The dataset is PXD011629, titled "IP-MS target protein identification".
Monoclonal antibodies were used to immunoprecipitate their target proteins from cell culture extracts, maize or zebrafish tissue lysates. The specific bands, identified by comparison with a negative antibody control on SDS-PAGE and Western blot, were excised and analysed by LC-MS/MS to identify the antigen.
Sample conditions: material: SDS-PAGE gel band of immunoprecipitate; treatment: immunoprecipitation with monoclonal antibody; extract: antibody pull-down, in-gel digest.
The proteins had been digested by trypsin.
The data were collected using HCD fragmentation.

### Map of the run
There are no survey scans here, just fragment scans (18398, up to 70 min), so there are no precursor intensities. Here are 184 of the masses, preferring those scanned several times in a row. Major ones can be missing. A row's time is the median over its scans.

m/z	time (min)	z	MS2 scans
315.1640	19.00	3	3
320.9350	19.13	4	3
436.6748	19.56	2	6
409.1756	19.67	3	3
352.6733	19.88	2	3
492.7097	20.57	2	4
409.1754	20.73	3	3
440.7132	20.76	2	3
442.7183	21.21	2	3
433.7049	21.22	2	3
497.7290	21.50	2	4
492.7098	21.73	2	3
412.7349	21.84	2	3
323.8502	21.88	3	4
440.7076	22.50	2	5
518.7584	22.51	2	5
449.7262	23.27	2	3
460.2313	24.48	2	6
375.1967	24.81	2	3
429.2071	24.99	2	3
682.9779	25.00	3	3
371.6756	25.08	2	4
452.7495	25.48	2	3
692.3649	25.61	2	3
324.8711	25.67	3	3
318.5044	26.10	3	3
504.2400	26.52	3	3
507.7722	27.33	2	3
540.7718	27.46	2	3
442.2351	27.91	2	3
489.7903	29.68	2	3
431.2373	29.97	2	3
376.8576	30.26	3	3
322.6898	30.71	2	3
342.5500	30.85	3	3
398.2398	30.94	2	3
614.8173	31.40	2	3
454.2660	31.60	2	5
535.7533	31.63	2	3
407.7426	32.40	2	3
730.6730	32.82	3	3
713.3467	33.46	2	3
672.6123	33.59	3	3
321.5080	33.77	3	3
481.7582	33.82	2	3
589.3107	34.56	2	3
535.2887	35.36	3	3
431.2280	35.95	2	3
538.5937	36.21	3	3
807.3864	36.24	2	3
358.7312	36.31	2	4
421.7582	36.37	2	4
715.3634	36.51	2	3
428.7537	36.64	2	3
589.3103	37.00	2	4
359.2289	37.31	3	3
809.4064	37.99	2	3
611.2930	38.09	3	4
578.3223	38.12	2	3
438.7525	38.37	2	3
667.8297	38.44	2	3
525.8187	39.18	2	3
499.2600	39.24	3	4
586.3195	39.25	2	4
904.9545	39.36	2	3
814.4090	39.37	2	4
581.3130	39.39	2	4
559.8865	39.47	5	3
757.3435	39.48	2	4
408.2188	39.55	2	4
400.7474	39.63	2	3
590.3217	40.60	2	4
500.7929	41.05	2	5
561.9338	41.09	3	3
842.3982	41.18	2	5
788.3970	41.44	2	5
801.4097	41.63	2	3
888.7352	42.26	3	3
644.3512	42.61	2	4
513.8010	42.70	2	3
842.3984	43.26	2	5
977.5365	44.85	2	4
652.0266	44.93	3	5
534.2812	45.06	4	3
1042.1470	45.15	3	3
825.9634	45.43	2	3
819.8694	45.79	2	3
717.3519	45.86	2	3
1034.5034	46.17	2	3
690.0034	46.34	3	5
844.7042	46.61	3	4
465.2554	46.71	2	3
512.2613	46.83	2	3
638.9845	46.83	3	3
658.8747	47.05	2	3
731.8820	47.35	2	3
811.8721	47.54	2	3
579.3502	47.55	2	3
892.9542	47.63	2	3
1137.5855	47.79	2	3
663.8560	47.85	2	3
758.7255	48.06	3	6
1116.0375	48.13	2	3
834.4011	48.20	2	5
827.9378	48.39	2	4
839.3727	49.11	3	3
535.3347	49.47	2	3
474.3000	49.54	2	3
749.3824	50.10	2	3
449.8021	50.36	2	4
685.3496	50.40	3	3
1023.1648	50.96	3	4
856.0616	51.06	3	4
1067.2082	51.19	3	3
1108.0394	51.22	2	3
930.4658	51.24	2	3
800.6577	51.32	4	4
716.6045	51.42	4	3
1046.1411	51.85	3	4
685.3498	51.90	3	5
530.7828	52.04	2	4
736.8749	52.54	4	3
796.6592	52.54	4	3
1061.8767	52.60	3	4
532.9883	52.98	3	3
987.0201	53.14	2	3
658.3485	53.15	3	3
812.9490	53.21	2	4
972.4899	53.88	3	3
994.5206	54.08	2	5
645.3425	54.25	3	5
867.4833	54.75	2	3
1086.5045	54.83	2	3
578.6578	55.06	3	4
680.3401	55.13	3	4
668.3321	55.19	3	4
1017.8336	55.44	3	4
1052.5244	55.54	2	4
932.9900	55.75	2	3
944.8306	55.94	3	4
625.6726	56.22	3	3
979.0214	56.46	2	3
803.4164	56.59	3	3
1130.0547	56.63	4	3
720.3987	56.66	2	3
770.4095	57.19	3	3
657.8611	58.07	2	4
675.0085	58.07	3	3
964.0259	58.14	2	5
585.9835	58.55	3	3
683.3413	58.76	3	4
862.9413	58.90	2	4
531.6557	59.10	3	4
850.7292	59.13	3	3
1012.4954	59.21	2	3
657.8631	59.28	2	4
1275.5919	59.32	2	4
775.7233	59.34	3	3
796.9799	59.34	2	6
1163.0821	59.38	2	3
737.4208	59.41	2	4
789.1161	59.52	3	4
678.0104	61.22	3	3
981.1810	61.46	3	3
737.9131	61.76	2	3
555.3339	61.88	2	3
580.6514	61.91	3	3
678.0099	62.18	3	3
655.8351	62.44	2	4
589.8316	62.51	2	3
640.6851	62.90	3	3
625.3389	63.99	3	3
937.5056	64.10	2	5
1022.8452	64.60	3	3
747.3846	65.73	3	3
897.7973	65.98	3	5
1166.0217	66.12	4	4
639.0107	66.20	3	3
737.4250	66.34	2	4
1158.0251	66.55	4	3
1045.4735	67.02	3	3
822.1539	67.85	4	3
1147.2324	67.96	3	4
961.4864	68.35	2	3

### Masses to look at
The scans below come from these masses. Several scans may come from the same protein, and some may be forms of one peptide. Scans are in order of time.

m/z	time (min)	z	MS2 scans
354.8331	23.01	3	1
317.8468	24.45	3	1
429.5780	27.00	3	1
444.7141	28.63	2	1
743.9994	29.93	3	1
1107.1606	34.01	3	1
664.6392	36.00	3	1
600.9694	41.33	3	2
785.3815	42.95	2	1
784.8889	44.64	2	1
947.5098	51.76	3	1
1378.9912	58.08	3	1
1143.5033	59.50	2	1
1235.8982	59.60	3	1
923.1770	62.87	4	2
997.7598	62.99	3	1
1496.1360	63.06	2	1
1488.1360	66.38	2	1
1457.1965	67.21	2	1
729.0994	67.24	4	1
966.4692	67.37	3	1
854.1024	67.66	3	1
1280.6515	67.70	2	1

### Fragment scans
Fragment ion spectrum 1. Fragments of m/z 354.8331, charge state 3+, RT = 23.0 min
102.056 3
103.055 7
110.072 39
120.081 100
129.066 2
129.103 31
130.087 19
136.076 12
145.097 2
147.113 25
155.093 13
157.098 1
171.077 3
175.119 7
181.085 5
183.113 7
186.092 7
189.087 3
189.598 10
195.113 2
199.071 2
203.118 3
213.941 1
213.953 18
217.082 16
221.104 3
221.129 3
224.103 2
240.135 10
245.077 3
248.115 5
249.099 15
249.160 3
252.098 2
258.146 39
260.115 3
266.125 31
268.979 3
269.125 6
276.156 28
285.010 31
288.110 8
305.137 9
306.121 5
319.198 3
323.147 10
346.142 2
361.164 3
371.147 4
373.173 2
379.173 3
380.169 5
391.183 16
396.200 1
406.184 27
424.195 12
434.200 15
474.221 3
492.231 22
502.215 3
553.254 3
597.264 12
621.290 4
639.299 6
Ion assignments: imm(E) 102.056; imm(H) 110.072; imm(F) 120.081; y1-H2O 129.103; y1-NH3 130.087; y1 147.113; TD-CO internal 189.087; TD-H2O internal 199.071; TD internal 217.082; DE internal 245.077; b2-H2O 248.115; b2-NH3 249.099; y2-H2O 258.146; b2 266.125; y2 276.156; b3-H2O 305.137; b3-NH3 306.121; b3 323.147; y3-H2O 373.173; y3 391.183; a4 396.200; b4-H2O 406.184; b4 424.195; y4-H2O 474.221; y4 492.231; b5-H2O 553.254; y5-H2O 621.290; y5 639.299
Rank 1: HQGTFTDEK, near certain
From: SWI/SNF complex subunit SMARCC1 (SMARCC1, Q92922, Homo sapiens)

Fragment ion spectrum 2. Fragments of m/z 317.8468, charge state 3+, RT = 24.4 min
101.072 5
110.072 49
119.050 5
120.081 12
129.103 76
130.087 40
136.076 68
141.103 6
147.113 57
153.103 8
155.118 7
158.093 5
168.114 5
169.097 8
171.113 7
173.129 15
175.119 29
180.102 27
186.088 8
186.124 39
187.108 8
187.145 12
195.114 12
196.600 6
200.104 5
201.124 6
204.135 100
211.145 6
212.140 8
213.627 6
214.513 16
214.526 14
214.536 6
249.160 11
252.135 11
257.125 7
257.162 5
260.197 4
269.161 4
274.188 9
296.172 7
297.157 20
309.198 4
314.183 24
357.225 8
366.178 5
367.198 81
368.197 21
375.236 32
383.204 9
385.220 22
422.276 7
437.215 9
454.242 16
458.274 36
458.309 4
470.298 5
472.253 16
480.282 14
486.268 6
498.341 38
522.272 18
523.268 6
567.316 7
Ion assignments: imm(Q) 101.072; y1-H2O 129.103; y1-NH3 130.087; imm(Y) 136.076; y1 147.113; GQ-CO internal 158.093; b2-H2O 168.114; b2-NH3 169.097; SL-CO internal 173.129; GQ internal 186.088; b2 186.124; y2-NH3 187.108; QA internal 200.104; SL internal 201.124; y2 204.135; GQA internal 257.125; b3-H2O 296.172; b3-NH3 297.157; b3 314.183; a4 357.225; y3 367.198; b4-NH3 368.197; b4 385.220; b5-H2O 454.242; b5 472.253; y4 480.282; y5 567.316
Rank 1: KGQASLYGK, near certain
From: SWI/SNF complex subunit SMARCC1 (SMARCC1, Q92922, Homo sapiens)

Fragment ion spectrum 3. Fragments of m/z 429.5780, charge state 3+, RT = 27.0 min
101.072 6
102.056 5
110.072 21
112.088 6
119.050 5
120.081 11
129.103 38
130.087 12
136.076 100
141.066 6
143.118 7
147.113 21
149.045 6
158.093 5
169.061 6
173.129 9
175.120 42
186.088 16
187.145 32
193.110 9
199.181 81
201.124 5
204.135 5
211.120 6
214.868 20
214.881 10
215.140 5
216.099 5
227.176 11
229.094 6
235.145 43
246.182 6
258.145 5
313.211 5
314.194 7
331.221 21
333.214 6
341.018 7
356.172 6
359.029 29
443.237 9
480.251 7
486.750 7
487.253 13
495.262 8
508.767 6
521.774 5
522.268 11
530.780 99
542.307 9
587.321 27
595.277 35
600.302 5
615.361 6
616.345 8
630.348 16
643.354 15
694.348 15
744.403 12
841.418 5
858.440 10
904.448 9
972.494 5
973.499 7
Ion assignments: imm(E) 102.056; imm(R-NH3) 112.088; y1-NH3 158.093; y1 175.120; a2 199.181; b2 227.176; y2-H2O 313.211; y2-NH3 314.194; y2 331.221; y3-NH3 443.237; y8-NH3++ 486.750; y8++ 495.262; y9-H2O++ 521.774; y9-NH3++ 522.268; y9++ 530.780; y4-NH3 542.307; y10++ 587.321; y5-NH3 643.354; y6-NH3 744.403; y7-NH3 858.440; y8-NH3 972.494
Rank 1: LIANNTTVERR, near certain
From: Actin-like protein 6A (ACTL6A, O96019, Homo sapiens)

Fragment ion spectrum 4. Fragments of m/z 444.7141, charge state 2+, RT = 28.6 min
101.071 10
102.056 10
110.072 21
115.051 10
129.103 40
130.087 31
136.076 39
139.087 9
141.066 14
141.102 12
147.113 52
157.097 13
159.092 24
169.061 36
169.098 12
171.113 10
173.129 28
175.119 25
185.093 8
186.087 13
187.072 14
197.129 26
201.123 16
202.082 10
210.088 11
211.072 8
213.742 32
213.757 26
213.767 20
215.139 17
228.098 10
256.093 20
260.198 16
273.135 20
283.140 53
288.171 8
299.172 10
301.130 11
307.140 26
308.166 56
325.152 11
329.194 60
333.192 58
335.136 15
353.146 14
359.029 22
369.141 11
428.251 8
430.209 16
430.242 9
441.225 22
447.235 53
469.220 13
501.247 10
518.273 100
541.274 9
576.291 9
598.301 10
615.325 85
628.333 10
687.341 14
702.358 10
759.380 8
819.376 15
Ion assignments: a1 102.056; y1-H2O 129.103; y1-NH3 130.087; PA-CO internal 141.102; y1 147.113; SP-CO internal 157.097; imm(W) 159.092; b2-H2O 169.061; PA internal 169.098; SP internal 185.093; AN internal 186.087; b2 187.072; b3-H2O 256.093; NW-CO internal 273.135; PAN internal 283.140; NW internal 301.130; y5++ 308.166; y2 333.192; b4-H2O 353.146; y3-NH3 430.209; y3 447.235; PANW internal 469.220; y4-NH3 501.247; y4 518.273; y5-NH3 598.301; y5 615.325; y6 702.358; y7 759.380
Rank 1: EGSPANWK, near certain
From: Actin-like protein 6A (ACTL6A, O96019, Homo sapiens)

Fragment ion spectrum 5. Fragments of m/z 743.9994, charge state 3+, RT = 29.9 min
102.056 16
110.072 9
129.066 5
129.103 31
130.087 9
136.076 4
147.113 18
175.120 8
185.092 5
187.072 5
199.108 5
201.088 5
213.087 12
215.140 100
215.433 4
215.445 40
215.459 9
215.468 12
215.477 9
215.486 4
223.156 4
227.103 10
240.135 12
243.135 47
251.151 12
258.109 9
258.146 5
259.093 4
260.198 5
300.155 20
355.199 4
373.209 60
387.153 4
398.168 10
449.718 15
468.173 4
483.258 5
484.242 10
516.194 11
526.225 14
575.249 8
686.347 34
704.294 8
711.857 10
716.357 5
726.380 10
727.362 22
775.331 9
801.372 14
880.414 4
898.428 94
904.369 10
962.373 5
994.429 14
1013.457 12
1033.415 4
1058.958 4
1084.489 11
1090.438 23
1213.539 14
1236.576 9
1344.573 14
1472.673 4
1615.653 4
Ion assignments: imm(E) 102.056; GA internal 129.066; y1-H2O 129.103; y1-NH3 130.087; y1 147.113; DP-CO internal 185.092; EG internal 187.072; PE-CO internal 199.108; AE internal 201.088; DP internal 213.087; a2 215.140; PE internal 227.103; b2 243.135; EGA internal 258.109; y2-H2O 258.146; EE internal 259.093; b3 300.155; y3-H2O 355.199; y3 373.209; EGAE internal 387.153; PDGQ internal 398.168; y8++ 449.718; y4-H2O 483.258; y4-NH3 484.242; PDGQQ internal 526.225; y6 686.347; y7 801.372; y8-H2O 880.414; y8 898.428; y18++ 994.429; y9 1013.457; y19++ 1058.958; y10 1084.489; y11 1213.539; y12 1344.573; y13 1472.673
Rank 1: LEGAEEEKMEADPDGQQPEK, near certain
From: SWI/SNF complex subunit SMARCC1 (SMARCC1, Q92922, Homo sapiens)

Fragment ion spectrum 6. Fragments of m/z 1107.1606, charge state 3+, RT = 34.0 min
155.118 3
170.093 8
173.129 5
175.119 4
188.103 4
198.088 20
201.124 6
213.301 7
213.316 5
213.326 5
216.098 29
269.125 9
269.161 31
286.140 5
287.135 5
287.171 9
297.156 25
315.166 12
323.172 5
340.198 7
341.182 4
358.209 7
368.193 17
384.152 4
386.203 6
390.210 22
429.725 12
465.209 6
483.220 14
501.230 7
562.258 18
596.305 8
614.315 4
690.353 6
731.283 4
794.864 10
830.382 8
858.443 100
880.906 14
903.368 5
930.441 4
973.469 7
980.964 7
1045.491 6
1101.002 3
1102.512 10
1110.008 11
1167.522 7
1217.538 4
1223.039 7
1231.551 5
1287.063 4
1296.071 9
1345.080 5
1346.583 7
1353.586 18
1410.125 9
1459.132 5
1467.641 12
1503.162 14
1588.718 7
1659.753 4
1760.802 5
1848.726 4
Ion assignments: TV-CO internal 173.129; y1 175.119; a3 188.103; b3-H2O 198.088; TV internal 201.124; b3 216.098; VAD internal 286.140; TAGG internal 287.135; a4 287.171; b4-H2O 297.156; b4 315.166; a5 358.209; b5-H2O 368.193; b5 386.203; y3 390.210; y8++ 429.725; b6-H2O 483.220; b6 501.230; y5 562.258; b7-H2O 596.305; b7 614.315; y6 690.353; y15++ 794.864; y16++ 830.382; y8 858.443; y17++ 880.906; y18++ 930.441; y9 973.469; y19++ 980.964; y20++ 1045.491; y21-H2O++ 1101.002; y10 1102.512; y21++ 1110.008; y22++ 1167.522; y11 1217.538; y23-NH3++ 1223.039; y23++ 1231.551; y24-H2O++ 1287.063; y24++ 1296.071; y25-NH3++ 1345.080; y12 1346.583; y25++ 1353.586; y26++ 1410.125; y27-NH3++ 1459.132; y27++ 1467.641; y28++ 1503.162; y15 1588.718; y16 1659.753; y17 1760.802
Rank 1: GGTVADLDEQDEETVTAGGKEDEDPAKGDQSR, near certain
From: SWI/SNF complex subunit SMARCC1 (SMARCC1, Q92922, Homo sapiens)

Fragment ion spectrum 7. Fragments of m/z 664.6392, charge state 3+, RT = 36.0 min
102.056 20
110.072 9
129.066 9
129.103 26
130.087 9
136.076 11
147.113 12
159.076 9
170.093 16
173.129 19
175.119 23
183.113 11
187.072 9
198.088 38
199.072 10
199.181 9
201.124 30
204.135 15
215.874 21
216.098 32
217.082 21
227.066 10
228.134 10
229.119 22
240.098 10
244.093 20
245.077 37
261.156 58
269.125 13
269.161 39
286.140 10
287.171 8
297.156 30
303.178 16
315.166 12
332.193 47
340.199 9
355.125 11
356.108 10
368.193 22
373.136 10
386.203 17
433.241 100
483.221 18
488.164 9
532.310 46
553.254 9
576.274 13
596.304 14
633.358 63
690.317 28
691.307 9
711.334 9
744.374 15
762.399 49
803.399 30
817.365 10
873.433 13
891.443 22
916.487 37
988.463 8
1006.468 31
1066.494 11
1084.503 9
Compared with scan 6, this peptide measures about 1327.56 Da lighter. Recurring here: that scan's b3, b4 and b5. Shifted by that mass: that scan's y15 to 261.156 (y3 here), y16 to 332.193 (y4 here), y17 to 433.241 (y5 here).
Ion assignments: imm(E) 102.056; AG internal 129.066; y1-H2O 129.103; y1-NH3 130.087; y1 147.113; GT internal 159.076; TV-CO internal 173.129; TV-H2O internal 183.113; b3-H2O 198.088; TV internal 201.124; y2 204.135; b3 216.098; DE-CO internal 217.082; DE-H2O internal 227.066; DL internal 229.119; DE internal 245.077; y3 261.156; VAD internal 286.140; a4 287.171; b4-H2O 297.156; b4 315.166; y4 332.193; DEQ-H2O internal 355.125; b5-H2O 368.193; DEQ internal 373.136; b5 386.203; y5 433.241; b6-H2O 483.221; DEQD internal 488.164; y6 532.310; b7-H2O 596.304; y7 633.358; b8-H2O 711.334; y8 762.399; y9-H2O 873.433; y9 891.443; y10-H2O 988.463; y10 1006.468
Rank 1: GGTVADLDEQDEETVTAGGK, near certain
From: SWI/SNF complex subunit SMARCC1 (SMARCC1, Q92922, Homo sapiens)
Probably mixed in: GEGGILINSQGER/2 at m/z 665.34, with y1 175.119; b2 187.072; b3 244.093; y5 576.274; y6 690.317; y7 803.399; y8 916.487

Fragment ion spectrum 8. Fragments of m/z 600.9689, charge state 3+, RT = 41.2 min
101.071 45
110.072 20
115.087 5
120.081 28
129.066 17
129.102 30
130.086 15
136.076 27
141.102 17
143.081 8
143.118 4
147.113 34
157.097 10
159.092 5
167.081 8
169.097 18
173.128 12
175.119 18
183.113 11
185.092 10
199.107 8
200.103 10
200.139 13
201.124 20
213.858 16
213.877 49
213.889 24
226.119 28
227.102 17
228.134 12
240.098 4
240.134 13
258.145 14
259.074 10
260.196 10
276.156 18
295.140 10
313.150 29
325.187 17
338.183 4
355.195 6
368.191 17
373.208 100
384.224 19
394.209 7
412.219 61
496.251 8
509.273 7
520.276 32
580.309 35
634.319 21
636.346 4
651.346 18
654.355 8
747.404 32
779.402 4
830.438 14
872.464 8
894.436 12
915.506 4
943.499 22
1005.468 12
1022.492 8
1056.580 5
Ion assignments: imm(Q) 101.071; AA-CO internal 115.087; imm(F) 120.081; y1-H2O 129.102; y1-NH3 130.086; PA-CO internal 141.102; AA internal 143.081; y1 147.113; a2 157.097; b2-H2O 167.081; PA internal 169.097; b2 185.092; PE-CO internal 199.107; AQ internal 200.103; QV-CO internal 200.139; PQ internal 226.119; PE internal 227.102; QV internal 228.134; PAA internal 240.134; y2-H2O 258.145; y2 276.156; b3-H2O 295.140; b3 313.150; PQV internal 325.187; y3-H2O 355.195; PAAQ internal 368.191; y3 373.208; a4 384.224; b4-H2O 394.209; b4 412.219; PAAQQ internal 496.251; b5 509.273; y4 520.276; b6 580.309; y5 634.319; b7 651.346; y6 747.404; b8 779.402; y7-CH4SO 830.438; y7 894.436; y8-NH3 1005.468; y8 1022.492
Rank 1: SPQVPAAQQM[Oxidation]LNFPEK, near certain
From: SWI/SNF complex subunit SMARCC1 (SMARCC1, Q92922, Homo sapiens)

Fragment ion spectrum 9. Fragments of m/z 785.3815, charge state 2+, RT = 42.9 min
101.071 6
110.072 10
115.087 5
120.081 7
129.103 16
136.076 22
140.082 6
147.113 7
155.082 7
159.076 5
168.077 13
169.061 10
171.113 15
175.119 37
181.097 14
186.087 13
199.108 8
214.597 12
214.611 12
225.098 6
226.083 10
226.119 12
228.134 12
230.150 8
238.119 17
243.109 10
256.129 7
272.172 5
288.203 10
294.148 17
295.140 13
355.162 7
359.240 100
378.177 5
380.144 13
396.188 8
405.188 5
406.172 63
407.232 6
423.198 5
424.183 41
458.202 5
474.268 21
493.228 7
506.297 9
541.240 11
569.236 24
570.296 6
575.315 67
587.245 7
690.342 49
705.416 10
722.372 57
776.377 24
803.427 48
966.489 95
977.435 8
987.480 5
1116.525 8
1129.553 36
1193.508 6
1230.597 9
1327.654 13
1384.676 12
Ion assignments: a1 101.071; imm(Y) 136.076; GP internal 155.082; b2-H2O 168.077; b2-NH3 169.061; PT-CO internal 171.113; y1 175.119; PT-H2O internal 181.097; b2 186.087; PT internal 199.108; b3-H2O 225.098; b3-NH3 226.083; GPT-H2O internal 238.119; b3 243.109; GPT internal 256.129; y2 288.203; y3 359.240; b5-H2O 423.198; b5-NH3 424.183; y4 474.268; YIDT internal 493.228; y5 575.315; b6-NH3 587.245; y6 690.342; precursor-H2O++ 776.377; y7 803.427; y8 966.489; b9-H2O 977.435; y9 1129.553; b11-H2O 1193.508; y10 1230.597; y11 1327.654; y12 1384.676
Rank 1: QGGPTYYIDTN[Deamidated]ALR, near certain
From: Actin-like protein 6A (ACTL6A, O96019, Homo sapiens)

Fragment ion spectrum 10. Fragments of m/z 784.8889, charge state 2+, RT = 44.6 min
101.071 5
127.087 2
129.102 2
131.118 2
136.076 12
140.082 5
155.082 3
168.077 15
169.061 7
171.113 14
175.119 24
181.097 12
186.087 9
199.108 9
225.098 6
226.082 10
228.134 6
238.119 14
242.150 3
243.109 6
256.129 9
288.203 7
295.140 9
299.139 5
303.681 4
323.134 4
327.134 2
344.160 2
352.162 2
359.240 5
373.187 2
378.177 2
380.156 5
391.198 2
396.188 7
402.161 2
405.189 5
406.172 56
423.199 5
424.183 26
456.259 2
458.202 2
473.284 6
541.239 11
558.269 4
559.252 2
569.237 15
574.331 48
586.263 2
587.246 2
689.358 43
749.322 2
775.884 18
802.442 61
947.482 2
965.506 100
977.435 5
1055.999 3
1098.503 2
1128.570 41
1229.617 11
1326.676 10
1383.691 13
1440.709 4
Relative to scan 9, the neutral mass is about 0.99 Da lighter. Recurring here: scan 9's b2, b3, y1, y2 and y3. Shifted by that mass: scan 9's y4 to 473.284, y5 to 574.331, y6 to 689.358, y7 to 802.442, y8 to 965.506.
Ion assignments: a1 101.071; GP-CO internal 127.087; imm(Y) 136.076; GP internal 155.082; b2-H2O 168.077; b2-NH3 169.061; PT-CO internal 171.113; y1 175.119; PT-H2O internal 181.097; b2 186.087; PT internal 199.108; b3-H2O 225.098; b3-NH3 226.082; GPT-H2O internal 238.119; b3 243.109; GPT internal 256.129; y2 288.203; YY-CO internal 299.139; b4-NH3 323.134; YY internal 327.134; y3 359.240; DTNA internal 402.161; b5-H2O 423.199; b5-NH3 424.183; y4-NH3 456.259; y4 473.284; y5 574.331; b6-H2O 586.263; b6-NH3 587.246; y6 689.358; b7-H2O 749.322; precursor-H2O++ 775.884; y7 802.442; y8 965.506; b9-H2O 977.435; y9 1128.570; y10 1229.617; y11 1326.676; y12 1383.691; y13 1440.709
Rank 1: QGGPTYYIDTNALR, near certain
From: Actin-like protein 6A (ACTL6A, O96019, Homo sapiens)

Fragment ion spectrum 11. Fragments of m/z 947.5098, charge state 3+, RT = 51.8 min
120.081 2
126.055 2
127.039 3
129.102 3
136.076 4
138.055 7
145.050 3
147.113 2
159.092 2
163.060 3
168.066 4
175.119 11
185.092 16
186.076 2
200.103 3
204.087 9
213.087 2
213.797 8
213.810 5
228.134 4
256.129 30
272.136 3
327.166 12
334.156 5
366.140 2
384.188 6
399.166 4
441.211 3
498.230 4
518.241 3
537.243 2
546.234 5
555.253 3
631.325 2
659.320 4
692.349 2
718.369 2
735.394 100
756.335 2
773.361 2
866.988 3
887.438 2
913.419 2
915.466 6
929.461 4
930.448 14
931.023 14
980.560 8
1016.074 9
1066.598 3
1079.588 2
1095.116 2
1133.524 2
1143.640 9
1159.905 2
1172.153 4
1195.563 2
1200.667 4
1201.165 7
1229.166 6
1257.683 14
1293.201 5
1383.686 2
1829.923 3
Ion assignments: y1-H2O 129.102; imm(Y) 136.076; y1 147.113; b2 185.092; AAG internal 200.103; a3 228.134; b3 256.129; b4 327.166; b5 384.188; b6 441.211; b7 498.230; b8-H2O 537.243; b8 555.253; y18++ 866.988; y20++ 931.023; y21++ 980.560; y22++ 1016.074; y23++ 1066.598; y24++ 1095.116; y25++ 1143.640; y26++ 1172.153; y27++ 1200.667; y27++ isotope 1201.165; y28++ 1229.166; y29++ 1257.683; y30++ 1293.201
Rank 1: [Acetyl]-AAAAGGGGPGTAVGATGSGIAAAAAGLAVYRRK, very likely
From: SWI/SNF complex subunit SMARCC1 (SMARCC1, Q92922, Homo sapiens)

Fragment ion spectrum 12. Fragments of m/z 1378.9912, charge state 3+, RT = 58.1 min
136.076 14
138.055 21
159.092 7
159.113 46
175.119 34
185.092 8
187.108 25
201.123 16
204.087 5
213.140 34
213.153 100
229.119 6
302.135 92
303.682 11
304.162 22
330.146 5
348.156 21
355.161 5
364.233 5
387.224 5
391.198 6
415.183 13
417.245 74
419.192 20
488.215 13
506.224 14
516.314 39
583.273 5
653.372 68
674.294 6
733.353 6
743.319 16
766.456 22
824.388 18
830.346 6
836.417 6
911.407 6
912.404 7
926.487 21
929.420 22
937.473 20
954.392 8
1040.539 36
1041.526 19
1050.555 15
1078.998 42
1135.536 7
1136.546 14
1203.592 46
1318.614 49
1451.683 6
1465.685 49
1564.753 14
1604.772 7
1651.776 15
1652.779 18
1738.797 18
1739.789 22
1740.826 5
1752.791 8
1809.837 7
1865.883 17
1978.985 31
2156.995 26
Ion assignments: imm(Y) 136.076; imm(W) 159.092; a2 159.113; y1 175.119; PS internal 185.092; b2 187.108; VT internal 201.123; DL internal 229.119; b3 302.135; y2 304.162; PSY-H2O internal 330.146; PSY internal 348.156; HII internal 364.233; DLGE internal 415.183; y3 417.245; PSYA internal 419.192; PSYAS internal 506.224; y4 516.314; b6-H2O 583.273; y5 653.372; y11++ 733.353; y6 766.456; b8 830.346; b9-H2O 911.407; b9-NH3 912.404; y7 926.487; b9 929.420; y8 1040.539; y17++ 1078.998; y18++ 1135.536; y9 1203.592; y10 1318.614; y11 1465.685; y12 1651.776; y12 isotope 1652.779; y13 1738.797; y13 isotope 1739.789; b16 1752.791; y14 1809.837; b17 1865.883; b18 1978.985; y17 2156.995
Rank 1: SVDLGEDNVTEQTNHIIIPSYASWFDYNC[Carbamidomethyl]IHVIER, near certain
From: SWI/SNF complex subunit SMARCC1 (SMARCC1, Q92922, Homo sapiens)

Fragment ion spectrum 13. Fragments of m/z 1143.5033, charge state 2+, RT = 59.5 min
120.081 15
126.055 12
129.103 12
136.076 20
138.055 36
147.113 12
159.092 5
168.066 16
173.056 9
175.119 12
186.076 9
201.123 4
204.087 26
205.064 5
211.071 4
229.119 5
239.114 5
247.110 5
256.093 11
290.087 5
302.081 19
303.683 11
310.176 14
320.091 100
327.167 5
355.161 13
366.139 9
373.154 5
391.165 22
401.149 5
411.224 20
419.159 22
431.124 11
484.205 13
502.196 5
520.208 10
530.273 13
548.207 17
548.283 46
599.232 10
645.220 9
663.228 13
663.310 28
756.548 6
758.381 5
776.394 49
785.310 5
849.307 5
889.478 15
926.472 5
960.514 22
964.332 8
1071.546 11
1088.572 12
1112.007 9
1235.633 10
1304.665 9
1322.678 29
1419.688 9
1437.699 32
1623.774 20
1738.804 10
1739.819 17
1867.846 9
Ion assignments: imm(F) 120.081; y1-H2O 129.103; imm(Y) 136.076; y1 147.113; imm(W) 159.092; b2 173.056; VE-CO internal 201.123; GM[Oxidation] internal 205.064; VE internal 229.119; HT internal 239.114; M[Oxidation]V internal 247.110; b3-CH4SO 256.093; b3-H2O 302.081; y2 310.176; b3 320.091; b4-CH4SO 355.161; a4 391.165; b4-H2O 401.149; y3 411.224; b4 419.159; b5-CH4SO 484.205; a5 520.208; y4-H2O 530.273; b5 548.207; y4 548.283; b6-CH4SO 599.232; b6-H2O 645.220; b6 663.228; y5 663.310; y6-H2O 758.381; y6 776.394; b7-CH4SO 785.310; b7 849.307; y7 889.478; y8 960.514; b8 964.332; y9-NH3 1071.546; y9 1088.572; y10 1235.633; y11-H2O 1304.665; y11 1322.678; y12-H2O 1419.688; y12 1437.699; y13 1623.774; y14 1738.804; y14 isotope 1739.819; y15 1867.846
Rank 1: N[Deamidated]GM[Oxidation]VEDWDSFQAILDHTYK, near certain
From: Actin-like protein 6A (ACTL6A, O96019, Homo sapiens)

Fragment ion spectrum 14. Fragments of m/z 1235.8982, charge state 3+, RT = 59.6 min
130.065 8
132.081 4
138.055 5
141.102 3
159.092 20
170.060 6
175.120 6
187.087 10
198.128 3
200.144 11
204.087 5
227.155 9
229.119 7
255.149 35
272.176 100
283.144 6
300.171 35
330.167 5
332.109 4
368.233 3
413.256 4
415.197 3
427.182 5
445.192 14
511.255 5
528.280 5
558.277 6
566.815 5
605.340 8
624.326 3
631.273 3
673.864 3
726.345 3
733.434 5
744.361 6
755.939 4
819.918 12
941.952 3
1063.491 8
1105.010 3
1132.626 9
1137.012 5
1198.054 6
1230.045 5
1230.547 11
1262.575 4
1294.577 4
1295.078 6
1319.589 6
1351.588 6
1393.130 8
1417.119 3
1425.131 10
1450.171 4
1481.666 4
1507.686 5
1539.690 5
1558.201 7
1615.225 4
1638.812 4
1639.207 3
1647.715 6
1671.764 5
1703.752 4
Ion assignments: imm(W) 159.092; y1 175.120; LD internal 229.119; a2 272.176; b2 300.171; LDT internal 330.167; DTD internal 332.109; b3 413.256; LDTD internal 445.192; b4 528.280; y9++ 566.815; y5 605.340; y10++ 624.326; y11++ 673.864; b6-H2O 726.345; y6 733.434; b6 744.361; y13++ 819.918; y15++ 941.952; y17++ 1063.491; y18-CH4SO++ 1105.010; y9 1132.626; y18++ 1137.012; y19-CH4SO++ 1198.054; y19++ 1230.045; y19++ isotope 1230.547; y20-CH4SO++ 1262.575; y20++ 1294.577; y20++ isotope 1295.078; y21-CH4SO++ 1319.589; y21++ 1351.588; y22-CH4SO++ 1393.130; y22++ 1425.131; y23++ 1481.666; y13 1638.812; y27-CH4SO++ 1671.764; y27++ 1703.752
Rank 1: WILDTDIFNEWM[Oxidation]NEEDYEVDENRKPVSFR, near certain
From: SWI/SNF complex subunit SMARCC1 (SMARCC1, Q92922, Homo sapiens)

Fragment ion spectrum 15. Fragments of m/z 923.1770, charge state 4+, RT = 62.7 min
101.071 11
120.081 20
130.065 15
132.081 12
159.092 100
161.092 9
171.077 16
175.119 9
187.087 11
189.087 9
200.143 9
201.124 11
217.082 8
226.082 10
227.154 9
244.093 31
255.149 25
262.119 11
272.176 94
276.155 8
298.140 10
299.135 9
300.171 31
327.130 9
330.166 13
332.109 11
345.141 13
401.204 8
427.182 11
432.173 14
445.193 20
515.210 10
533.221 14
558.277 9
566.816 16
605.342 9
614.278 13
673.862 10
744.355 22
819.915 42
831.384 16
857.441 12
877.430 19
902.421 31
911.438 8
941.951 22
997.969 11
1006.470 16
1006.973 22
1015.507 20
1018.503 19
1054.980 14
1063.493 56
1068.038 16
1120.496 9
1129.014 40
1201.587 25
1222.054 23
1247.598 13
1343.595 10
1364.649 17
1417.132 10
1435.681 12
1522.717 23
Relative to scan 14, this peptide measures about 15.99 Da lighter. Shared peaks include that scan's b6, y1, y5, y9++, y11++, y13++, y15++ and y17++. Shifted by that mass, divided by the ion's charge: scan 14's y18++ to 1129.014, y19++ to 1222.054, y21++ to 1343.595, y22++ to 1417.132.
Ion assignments: imm(F) 120.081; imm(W) 159.092; y1 175.119; DT-CO internal 189.087; DT internal 217.082; NE-H2O internal 226.082; NE internal 244.093; FN internal 262.119; a2 272.176; b2 300.171; LDT internal 330.166; DTD internal 332.109; WMN internal 432.173; LDTD internal 445.193; y9++ 566.816; y5 605.342; y11++ 673.862; b6 744.355; y13++ 819.915; b7 857.441; y14++ 877.430; y15++ 941.951; y16++ 1006.470; y16++ isotope 1006.973; y17-NH3++ 1054.980; y17++ 1063.493; y18-NH3++ 1120.496; y18++ 1129.014; y19++ 1222.054; b10 1247.598; y21++ 1343.595; y22++ 1417.132
Rank 1: WILDTDIFNEWMNEEDYEVDENRKPVSFR, near certain
From: SWI/SNF complex subunit SMARCC1 (SMARCC1, Q92922, Homo sapiens)

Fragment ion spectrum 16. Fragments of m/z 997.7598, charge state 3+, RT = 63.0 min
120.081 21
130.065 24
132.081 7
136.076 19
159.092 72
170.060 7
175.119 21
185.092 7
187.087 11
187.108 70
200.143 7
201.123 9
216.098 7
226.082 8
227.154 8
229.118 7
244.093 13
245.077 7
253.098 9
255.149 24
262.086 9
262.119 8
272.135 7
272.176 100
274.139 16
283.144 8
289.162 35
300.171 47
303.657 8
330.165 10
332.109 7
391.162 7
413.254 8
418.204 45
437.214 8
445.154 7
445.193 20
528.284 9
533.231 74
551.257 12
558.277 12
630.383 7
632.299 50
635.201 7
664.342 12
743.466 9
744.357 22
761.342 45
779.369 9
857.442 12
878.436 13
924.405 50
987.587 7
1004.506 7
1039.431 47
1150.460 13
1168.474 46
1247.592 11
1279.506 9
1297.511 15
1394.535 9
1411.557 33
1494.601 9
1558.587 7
Compared with scan 14, this peptide measures about 714.42 Da lighter. The peaks in common include scan 14's b2, b3, b4, b6 and y1. Shifted by that mass: scan 14's y9 to 418.204 (y3 here), y13 to 924.405 (y7 here).
Ion assignments: imm(F) 120.081; imm(Y) 136.076; imm(W) 159.092; y1 175.119; LD-CO internal 201.123; NE-CO internal 216.098; NE-H2O internal 226.082; LD internal 229.118; NE internal 244.093; ED internal 245.077; M[Oxidation]N internal 262.086; FN internal 262.119; y2-NH3 272.135; a2 272.176; y2 289.162; b2 300.171; LDT internal 330.165; DTD internal 332.109; FNE internal 391.162; b3 413.254; y3 418.204; LDTD internal 445.193; b4 528.284; y4 533.231; y5 632.299; b6 744.357; y6 761.342; b7 857.442; y7 924.405; b8 1004.506; y8 1039.431; y9-H2O 1150.460; y9 1168.474; b10 1247.592; y10-H2O 1279.506; y10 1297.511; y11-NH3 1394.535; y11 1411.557; y12-CH4SO 1494.601; y12 1558.587
Rank 1: WILDTDIFNEWM[Oxidation]NEEDYEVDENR, near certain
From: SWI/SNF complex subunit SMARCC1 (SMARCC1, Q92922, Homo sapiens)

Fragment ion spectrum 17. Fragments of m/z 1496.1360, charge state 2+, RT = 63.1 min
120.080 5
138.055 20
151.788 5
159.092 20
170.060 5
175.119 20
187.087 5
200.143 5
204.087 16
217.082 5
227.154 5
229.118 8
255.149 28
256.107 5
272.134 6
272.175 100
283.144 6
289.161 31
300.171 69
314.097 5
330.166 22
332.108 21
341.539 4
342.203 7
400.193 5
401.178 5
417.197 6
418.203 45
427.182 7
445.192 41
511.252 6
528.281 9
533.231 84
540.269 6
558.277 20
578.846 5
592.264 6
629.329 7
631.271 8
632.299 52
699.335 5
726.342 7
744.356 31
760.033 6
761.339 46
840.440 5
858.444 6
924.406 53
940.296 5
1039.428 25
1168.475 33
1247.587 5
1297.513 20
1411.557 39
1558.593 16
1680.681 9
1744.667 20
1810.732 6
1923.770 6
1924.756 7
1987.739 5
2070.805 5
The same neutral mass as scan 16, in a different charge state and at about the same time. Recurring here: scan 16's y5, y6, y7, y8, y9, y10, y11 and y12.
Ion assignments: imm(F) 120.080; imm(W) 159.092; y1 175.119; DT internal 217.082; LD internal 229.118; y2-NH3 272.134; a2 272.175; y2 289.161; b2 300.171; DTD-H2O internal 314.097; LDT internal 330.166; DTD internal 332.108; ILD internal 342.203; y3-H2O 400.193; y3-NH3 401.178; y3 418.203; LDTD internal 445.192; b4 528.281; y4 533.231; b5 629.329; y5 632.299; b6-H2O 726.342; b6 744.356; y6 761.339; y7 924.406; y8 1039.428; y9 1168.475; b10 1247.587; y10 1297.513; y11 1411.557; y12 1558.593; y13-CH4SO 1680.681; y13 1744.667; y15-CH4SO 1923.770; y15 1987.739
Rank 1: WILDTDIFNEWM[Oxidation]NEEDYEVDENR, near certain
From: SWI/SNF complex subunit SMARCC1 (SMARCC1, Q92922, Homo sapiens)

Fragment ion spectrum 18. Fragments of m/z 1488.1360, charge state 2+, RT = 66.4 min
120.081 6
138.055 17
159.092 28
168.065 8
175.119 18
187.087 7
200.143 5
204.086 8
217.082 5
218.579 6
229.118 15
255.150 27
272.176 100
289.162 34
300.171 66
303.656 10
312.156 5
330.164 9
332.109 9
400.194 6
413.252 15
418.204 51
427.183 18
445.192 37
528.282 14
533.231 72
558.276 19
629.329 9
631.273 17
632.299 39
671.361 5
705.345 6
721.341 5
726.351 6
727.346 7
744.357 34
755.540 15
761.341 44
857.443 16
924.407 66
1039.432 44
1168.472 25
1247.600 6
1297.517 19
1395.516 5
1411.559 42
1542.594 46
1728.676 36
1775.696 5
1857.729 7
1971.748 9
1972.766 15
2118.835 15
Relative to scan 17, this peptide measures about 16.00 Da lighter. Recurring here: scan 17's y4, y5, y6, y7, y8, y9, y10 and y11. Shifted by that mass: that scan's y12 to 1542.594, y13 to 1728.676.
Ion assignments: imm(F) 120.081; imm(W) 159.092; y1 175.119; DT internal 217.082; LD internal 229.118; a2 272.176; y2 289.162; b2 300.171; LDT-H2O internal 312.156; LDT internal 330.164; DTD internal 332.109; y3-H2O 400.194; b3 413.252; y3 418.204; LDTD internal 445.192; b4 528.282; y4 533.231; b5 629.329; y5 632.299; b6-H2O 726.351; b6 744.357; y6 761.341; b7 857.443; y7 924.407; y8 1039.432; y9 1168.472; b10 1247.600; y10 1297.517; y11 1411.559; y12 1542.594; y13 1728.676; y14 1857.729; y16 2118.835
Rank 1: WILDTDIFNEWMNEEDYEVDENR, near certain
From: SWI/SNF complex subunit SMARCC1 (SMARCC1, Q92922, Homo sapiens)

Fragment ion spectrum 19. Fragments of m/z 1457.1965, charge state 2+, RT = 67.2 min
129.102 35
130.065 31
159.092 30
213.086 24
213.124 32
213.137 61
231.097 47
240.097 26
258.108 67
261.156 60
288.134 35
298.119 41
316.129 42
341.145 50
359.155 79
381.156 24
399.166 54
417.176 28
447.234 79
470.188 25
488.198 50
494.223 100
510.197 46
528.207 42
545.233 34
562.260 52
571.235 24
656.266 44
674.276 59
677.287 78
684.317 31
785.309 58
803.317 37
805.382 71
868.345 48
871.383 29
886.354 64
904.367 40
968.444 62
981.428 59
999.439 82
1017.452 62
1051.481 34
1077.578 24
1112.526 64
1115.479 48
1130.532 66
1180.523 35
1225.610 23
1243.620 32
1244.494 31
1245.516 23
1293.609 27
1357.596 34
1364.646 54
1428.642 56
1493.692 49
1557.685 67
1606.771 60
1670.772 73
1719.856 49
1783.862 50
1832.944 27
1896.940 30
Ion assignments: y1-H2O 129.102; imm(W) 159.092; TE-H2O internal 213.086; TE internal 231.097; EQ-H2O internal 240.097; EQ internal 258.108; y2 261.156; a2 288.134; b2-H2O 298.119; b2 316.129; TEQ-H2O internal 341.145; TEQ internal 359.155; b3-H2O 399.166; b3 417.176; y3 447.234; TEQE internal 488.198; b4-H2O 528.207; y4-NH3 545.233; y4 562.260; b5-H2O 656.266; b5 674.276; y5 677.287; b6-H2O 785.309; b6 803.317; y6 805.382; b7-H2O 886.354; b7 904.367; y7 968.444; b8-H2O 999.439; b8 1017.452; y8-CH4SO 1051.481; b9-H2O 1112.526; y8 1115.479; b9 1130.532; y9-CH4SO 1180.523; b10-H2O 1225.610; b10 1243.620; y10-CH4SO 1293.609; y10 1357.596; y11-CH4SO 1364.646; y11 1428.642; y12-CH4SO 1493.692; y12 1557.685; y13-CH4SO 1606.771; y13 1670.772; y14-CH4SO 1719.856; y14 1783.862; y15-CH4SO 1832.944; y15 1896.940
Rank 1: EWTEQETLLLLEALEM[Oxidation]YKDDWNK, near certain
From: SWI/SNF complex subunit SMARCC1 (SMARCC1, Q92922, Homo sapiens) (or a close relative)

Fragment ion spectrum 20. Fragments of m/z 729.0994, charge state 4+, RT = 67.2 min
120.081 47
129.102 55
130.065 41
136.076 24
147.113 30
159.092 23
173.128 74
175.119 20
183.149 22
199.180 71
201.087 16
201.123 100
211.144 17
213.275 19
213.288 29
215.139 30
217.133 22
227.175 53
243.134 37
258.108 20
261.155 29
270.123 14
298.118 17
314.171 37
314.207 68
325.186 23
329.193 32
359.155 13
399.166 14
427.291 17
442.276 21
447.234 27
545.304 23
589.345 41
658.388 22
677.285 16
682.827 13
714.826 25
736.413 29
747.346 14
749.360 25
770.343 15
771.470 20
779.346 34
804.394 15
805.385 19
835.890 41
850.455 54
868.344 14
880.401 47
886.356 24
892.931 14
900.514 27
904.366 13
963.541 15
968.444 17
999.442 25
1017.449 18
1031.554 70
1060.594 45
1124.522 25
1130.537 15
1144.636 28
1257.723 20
Same neutral mass as scan 19, in a different charge state and at about the same time. The peaks in common include scan 19's b7, b8, b9, y2, y3, y5, y6 and y7.
Ion assignments: y1-H2O 129.102; imm(Y) 136.076; y1 147.113; imm(W) 159.092; y2 261.155; b2-H2O 298.118; LEA internal 314.171; TEQ internal 359.155; b3-H2O 399.166; y3 447.234; y5 677.285; y11-CH4SO++ 682.827; y11++ 714.826; y12-CH4SO++ 747.346; y12-H2O++ 770.343; y12++ 779.346; y6 805.385; y13++ 835.890; b7-H2O 886.356; b7 904.366; y7 968.444; b8-H2O 999.442; b8 1017.449; b9 1130.537
Rank 1: EWTEQETLLLLEALEM[Oxidation]YKDDWNK, near certain
From: SWI/SNF complex subunit SMARCC1 (SMARCC1, Q92922, Homo sapiens) (or a close relative)
Probably mixed in: TVLIMELINNVAK/2 at m/z 729.42, with b2 201.123; b3 314.207; b4 427.291; y5 545.304; y6 658.388; y7 771.470; y8 900.514; y9 1031.554; y10 1144.636; y11 1257.723

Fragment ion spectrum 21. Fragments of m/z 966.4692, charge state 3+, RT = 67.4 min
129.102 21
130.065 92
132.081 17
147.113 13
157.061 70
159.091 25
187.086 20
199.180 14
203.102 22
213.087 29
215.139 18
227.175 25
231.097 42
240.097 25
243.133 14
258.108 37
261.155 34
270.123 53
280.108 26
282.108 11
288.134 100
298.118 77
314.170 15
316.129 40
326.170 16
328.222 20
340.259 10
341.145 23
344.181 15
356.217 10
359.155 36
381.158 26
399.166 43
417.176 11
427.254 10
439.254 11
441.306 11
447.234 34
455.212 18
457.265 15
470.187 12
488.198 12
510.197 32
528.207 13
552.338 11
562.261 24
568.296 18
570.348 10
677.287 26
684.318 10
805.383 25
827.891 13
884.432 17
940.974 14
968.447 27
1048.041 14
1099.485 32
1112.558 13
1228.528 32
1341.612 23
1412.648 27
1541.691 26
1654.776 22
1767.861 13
Compared with scan 20, this peptide measures about 15.98 Da lighter. The peaks in common include that scan's y1, y2, y3, y5, y6 and y7. Moved by the same mass, divided by the ion's charge: scan 20's y13++ to 827.891.
Ion assignments: y1-H2O 129.102; y1 147.113; imm(W) 159.091; LL-CO internal 199.180; TE-CO internal 203.102; TE-H2O internal 213.087; TL internal 215.139; LL internal 227.175; TE internal 231.097; EQ-H2O internal 240.097; LE internal 243.133; EQ internal 258.108; y2 261.155; a2 288.134; b2-H2O 298.118; LEA internal 314.170; b2 316.129; ETL-H2O internal 326.170; TLL internal 328.222; LLL internal 340.259; TEQ-H2O internal 341.145; ETL internal 344.181; LLE internal 356.217; TEQ internal 359.155; b3-H2O 399.166; b3 417.176; LLEA internal 427.254; TLLL internal 441.306; y3 447.234; ETLL internal 457.265; TEQE internal 488.198; b4-H2O 528.207; y4 562.261; y5 677.287; y6 805.383; y13++ 827.891; y14++ 884.432; y15++ 940.974; y7 968.447; y17++ 1048.041; y8 1099.485; y18++ 1112.558; y9 1228.528; y10 1341.612; y11 1412.648; y12 1541.691; y13 1654.776; y14 1767.861
Rank 1: EWTEQETLLLLEALEMYKDDWNK, near certain
From: SWI/SNF complex subunit SMARCC1 (SMARCC1, Q92922, Homo sapiens) (or a close relative)

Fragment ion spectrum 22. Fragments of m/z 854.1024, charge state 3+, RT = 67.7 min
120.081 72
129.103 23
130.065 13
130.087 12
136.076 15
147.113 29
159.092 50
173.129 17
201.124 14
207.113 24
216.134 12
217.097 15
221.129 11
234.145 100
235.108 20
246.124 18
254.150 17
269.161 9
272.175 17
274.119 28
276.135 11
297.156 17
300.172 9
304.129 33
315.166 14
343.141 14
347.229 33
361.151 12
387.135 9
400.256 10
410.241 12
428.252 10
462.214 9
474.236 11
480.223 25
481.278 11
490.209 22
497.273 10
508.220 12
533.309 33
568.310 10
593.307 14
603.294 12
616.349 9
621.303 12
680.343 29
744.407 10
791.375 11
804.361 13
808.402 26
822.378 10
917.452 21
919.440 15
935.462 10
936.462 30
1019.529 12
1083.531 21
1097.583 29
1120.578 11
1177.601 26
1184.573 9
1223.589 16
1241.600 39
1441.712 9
Ion assignments: imm(F) 120.081; y1-H2O 129.103; y1-NH3 130.087; y1 147.113; imm(W) 159.092; SI-CO internal 173.129; SI internal 201.124; a2 207.113; y2-H2O 216.134; b2-H2O 217.097; y2 234.145; b2 235.108; SW-CO internal 246.124; WI-CO internal 272.175; SW internal 274.119; FQ internal 276.135; WI internal 300.172; b3-H2O 304.129; IGGS internal 315.166; SSW-H2O internal 343.141; y3 347.229; SSW internal 361.151; SSWI internal 474.236; a4 480.223; b4-H2O 490.209; b4 508.220; y4 533.309; a5 593.307; b5-H2O 603.294; y5-CH4SO 616.349; b5 621.303; y5 680.343; y6-CH4SO 744.407; y6-NH3 791.375; b8-H2O 804.361; y6 808.402; b8 822.378; b9-H2O 917.452; y7-NH3 919.440; b9 935.462; y7 936.462; y8-CH4SO 1019.529; y8 1083.531; y9-CH4SO 1120.578; y10-CH4SO 1177.601; y9 1184.573; y10-H2O 1223.589; y10 1241.600; y12 1441.712
Rank 1: FSSWIGGSILASLGTFQQM[Oxidation]WISK, near certain
From: Actin-like protein 6A (ACTL6A, O96019, Homo sapiens)

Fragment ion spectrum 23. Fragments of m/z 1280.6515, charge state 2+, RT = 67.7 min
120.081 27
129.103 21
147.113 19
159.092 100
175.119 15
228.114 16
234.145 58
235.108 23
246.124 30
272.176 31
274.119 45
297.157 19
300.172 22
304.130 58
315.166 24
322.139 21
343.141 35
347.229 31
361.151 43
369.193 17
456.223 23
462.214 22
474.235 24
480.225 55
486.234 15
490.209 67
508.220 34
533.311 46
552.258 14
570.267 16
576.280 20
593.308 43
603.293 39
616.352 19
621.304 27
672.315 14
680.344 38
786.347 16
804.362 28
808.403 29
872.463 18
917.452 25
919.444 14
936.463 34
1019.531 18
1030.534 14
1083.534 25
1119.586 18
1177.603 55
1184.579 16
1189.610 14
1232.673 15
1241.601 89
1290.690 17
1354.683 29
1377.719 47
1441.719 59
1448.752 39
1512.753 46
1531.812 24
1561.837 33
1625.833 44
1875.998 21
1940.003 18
Same neutral mass as scan 22, in a different charge state and at about the same time. Recurring here: that scan's y4, y5, y6, y7, y8, y9, y10 and y12.
Ion assignments: imm(F) 120.081; y1-H2O 129.103; y1 147.113; imm(W) 159.092; y2 234.145; b2 235.108; SW-CO internal 246.124; WI-CO internal 272.176; SW internal 274.119; WI internal 300.172; b3-H2O 304.130; IGGS internal 315.166; b3 322.139; SSW-H2O internal 343.141; y3 347.229; SSW internal 361.151; SSWI internal 474.235; a4 480.225; b4-H2O 490.209; b4 508.220; y4 533.311; a5 593.308; b5-H2O 603.293; b5 621.304; y5 680.344; b8-H2O 804.362; y6 808.403; y7-CH4SO 872.463; b9-H2O 917.452; y7-NH3 919.444; y7 936.463; y8-CH4SO 1019.531; b10-H2O 1030.534; y8 1083.534; b11 1119.586; y10-CH4SO 1177.603; y9 1184.579; y10 1241.601; y11-CH4SO 1290.690; y11 1354.683; y12-CH4SO 1377.719; y12 1441.719; y13-CH4SO 1448.752; y13 1512.753; y14-CH4SO 1561.837; y14 1625.833; y18-CH4SO 1875.998; y18 1940.003
Rank 1: FSSWIGGSILASLGTFQQM[Oxidation]WISK, near certain
From: Actin-like protein 6A (ACTL6A, O96019, Homo sapiens)

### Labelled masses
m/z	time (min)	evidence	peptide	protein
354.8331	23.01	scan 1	HQGTFTDEK	SMARCC1
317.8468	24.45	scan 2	KGQASLYGK	SMARCC1
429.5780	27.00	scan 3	LIANNTTVERR	ACTL6A
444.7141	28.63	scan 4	EGSPANWK	ACTL6A
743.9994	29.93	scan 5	LEGAEEEKMEADPDGQQPEK	SMARCC1
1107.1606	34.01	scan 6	GGTVADLDEQDEETVTAGGKEDEDPAKGDQSR	SMARCC1
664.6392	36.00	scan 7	GGTVADLDEQDEETVTAGGK	SMARCC1
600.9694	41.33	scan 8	SPQVPAAQQM[Oxidation]LNFPEK	SMARCC1
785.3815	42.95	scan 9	QGGPTYYIDTN[Deamidated]ALR	ACTL6A
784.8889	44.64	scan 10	QGGPTYYIDTNALR	ACTL6A
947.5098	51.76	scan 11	[Acetyl]-AAAAGGGGPGTAVGATGSGIAAAAAGLAVYRRK	SMARCC1
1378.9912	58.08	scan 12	SVDLGEDNVTEQTNHIIIPSYASWFDYNC[Carbamidomethyl]IHVIER	SMARCC1
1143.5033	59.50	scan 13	N[Deamidated]GM[Oxidation]VEDWDSFQAILDHTYK	ACTL6A
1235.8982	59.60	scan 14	WILDTDIFNEWM[Oxidation]NEEDYEVDENRKPVSFR	SMARCC1
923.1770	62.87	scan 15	WILDTDIFNEWMNEEDYEVDENRKPVSFR	SMARCC1
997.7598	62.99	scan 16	WILDTDIFNEWM[Oxidation]NEEDYEVDENR	SMARCC1
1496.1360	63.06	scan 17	WILDTDIFNEWM[Oxidation]NEEDYEVDENR	SMARCC1
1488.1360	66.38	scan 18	WILDTDIFNEWMNEEDYEVDENR	SMARCC1
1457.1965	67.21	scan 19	EWTEQETLLLLEALEM[Oxidation]YKDDWNK	SMARCC1 (or a close relative)
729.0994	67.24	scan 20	EWTEQETLLLLEALEM[Oxidation]YKDDWNK	SMARCC1 (or a close relative)
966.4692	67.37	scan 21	EWTEQETLLLLEALEMYKDDWNK	SMARCC1 (or a close relative)
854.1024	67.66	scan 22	FSSWIGGSILASLGTFQQM[Oxidation]WISK	ACTL6A
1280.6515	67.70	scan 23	FSSWIGGSILASLGTFQQM[Oxidation]WISK	ACTL6A

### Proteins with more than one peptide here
- Scans 1, 2, 5, 6, 7, 8, 11, 12, 14, 15, 16, 17, 18, 19, 20 and 21: 11 peptides of SWI/SNF complex subunit SMARCC1 (SMARCC1, Q92922, Homo sapiens). These scans cover residues 2-34, 191-199, 269-297, 346-354, 402-468, 573-588, 622-644 and 773-792 of its 1105 residues. 1 of the peptides could also come from a close relative.
- Scans 3, 4, 9, 10, 13, 22 and 23: 5 peptides of Actin-like protein 6A (ACTL6A, O96019, Homo sapiens). These scans cover residues 63-76, 90-108, 231-238 and 380-413 of its 429 residues.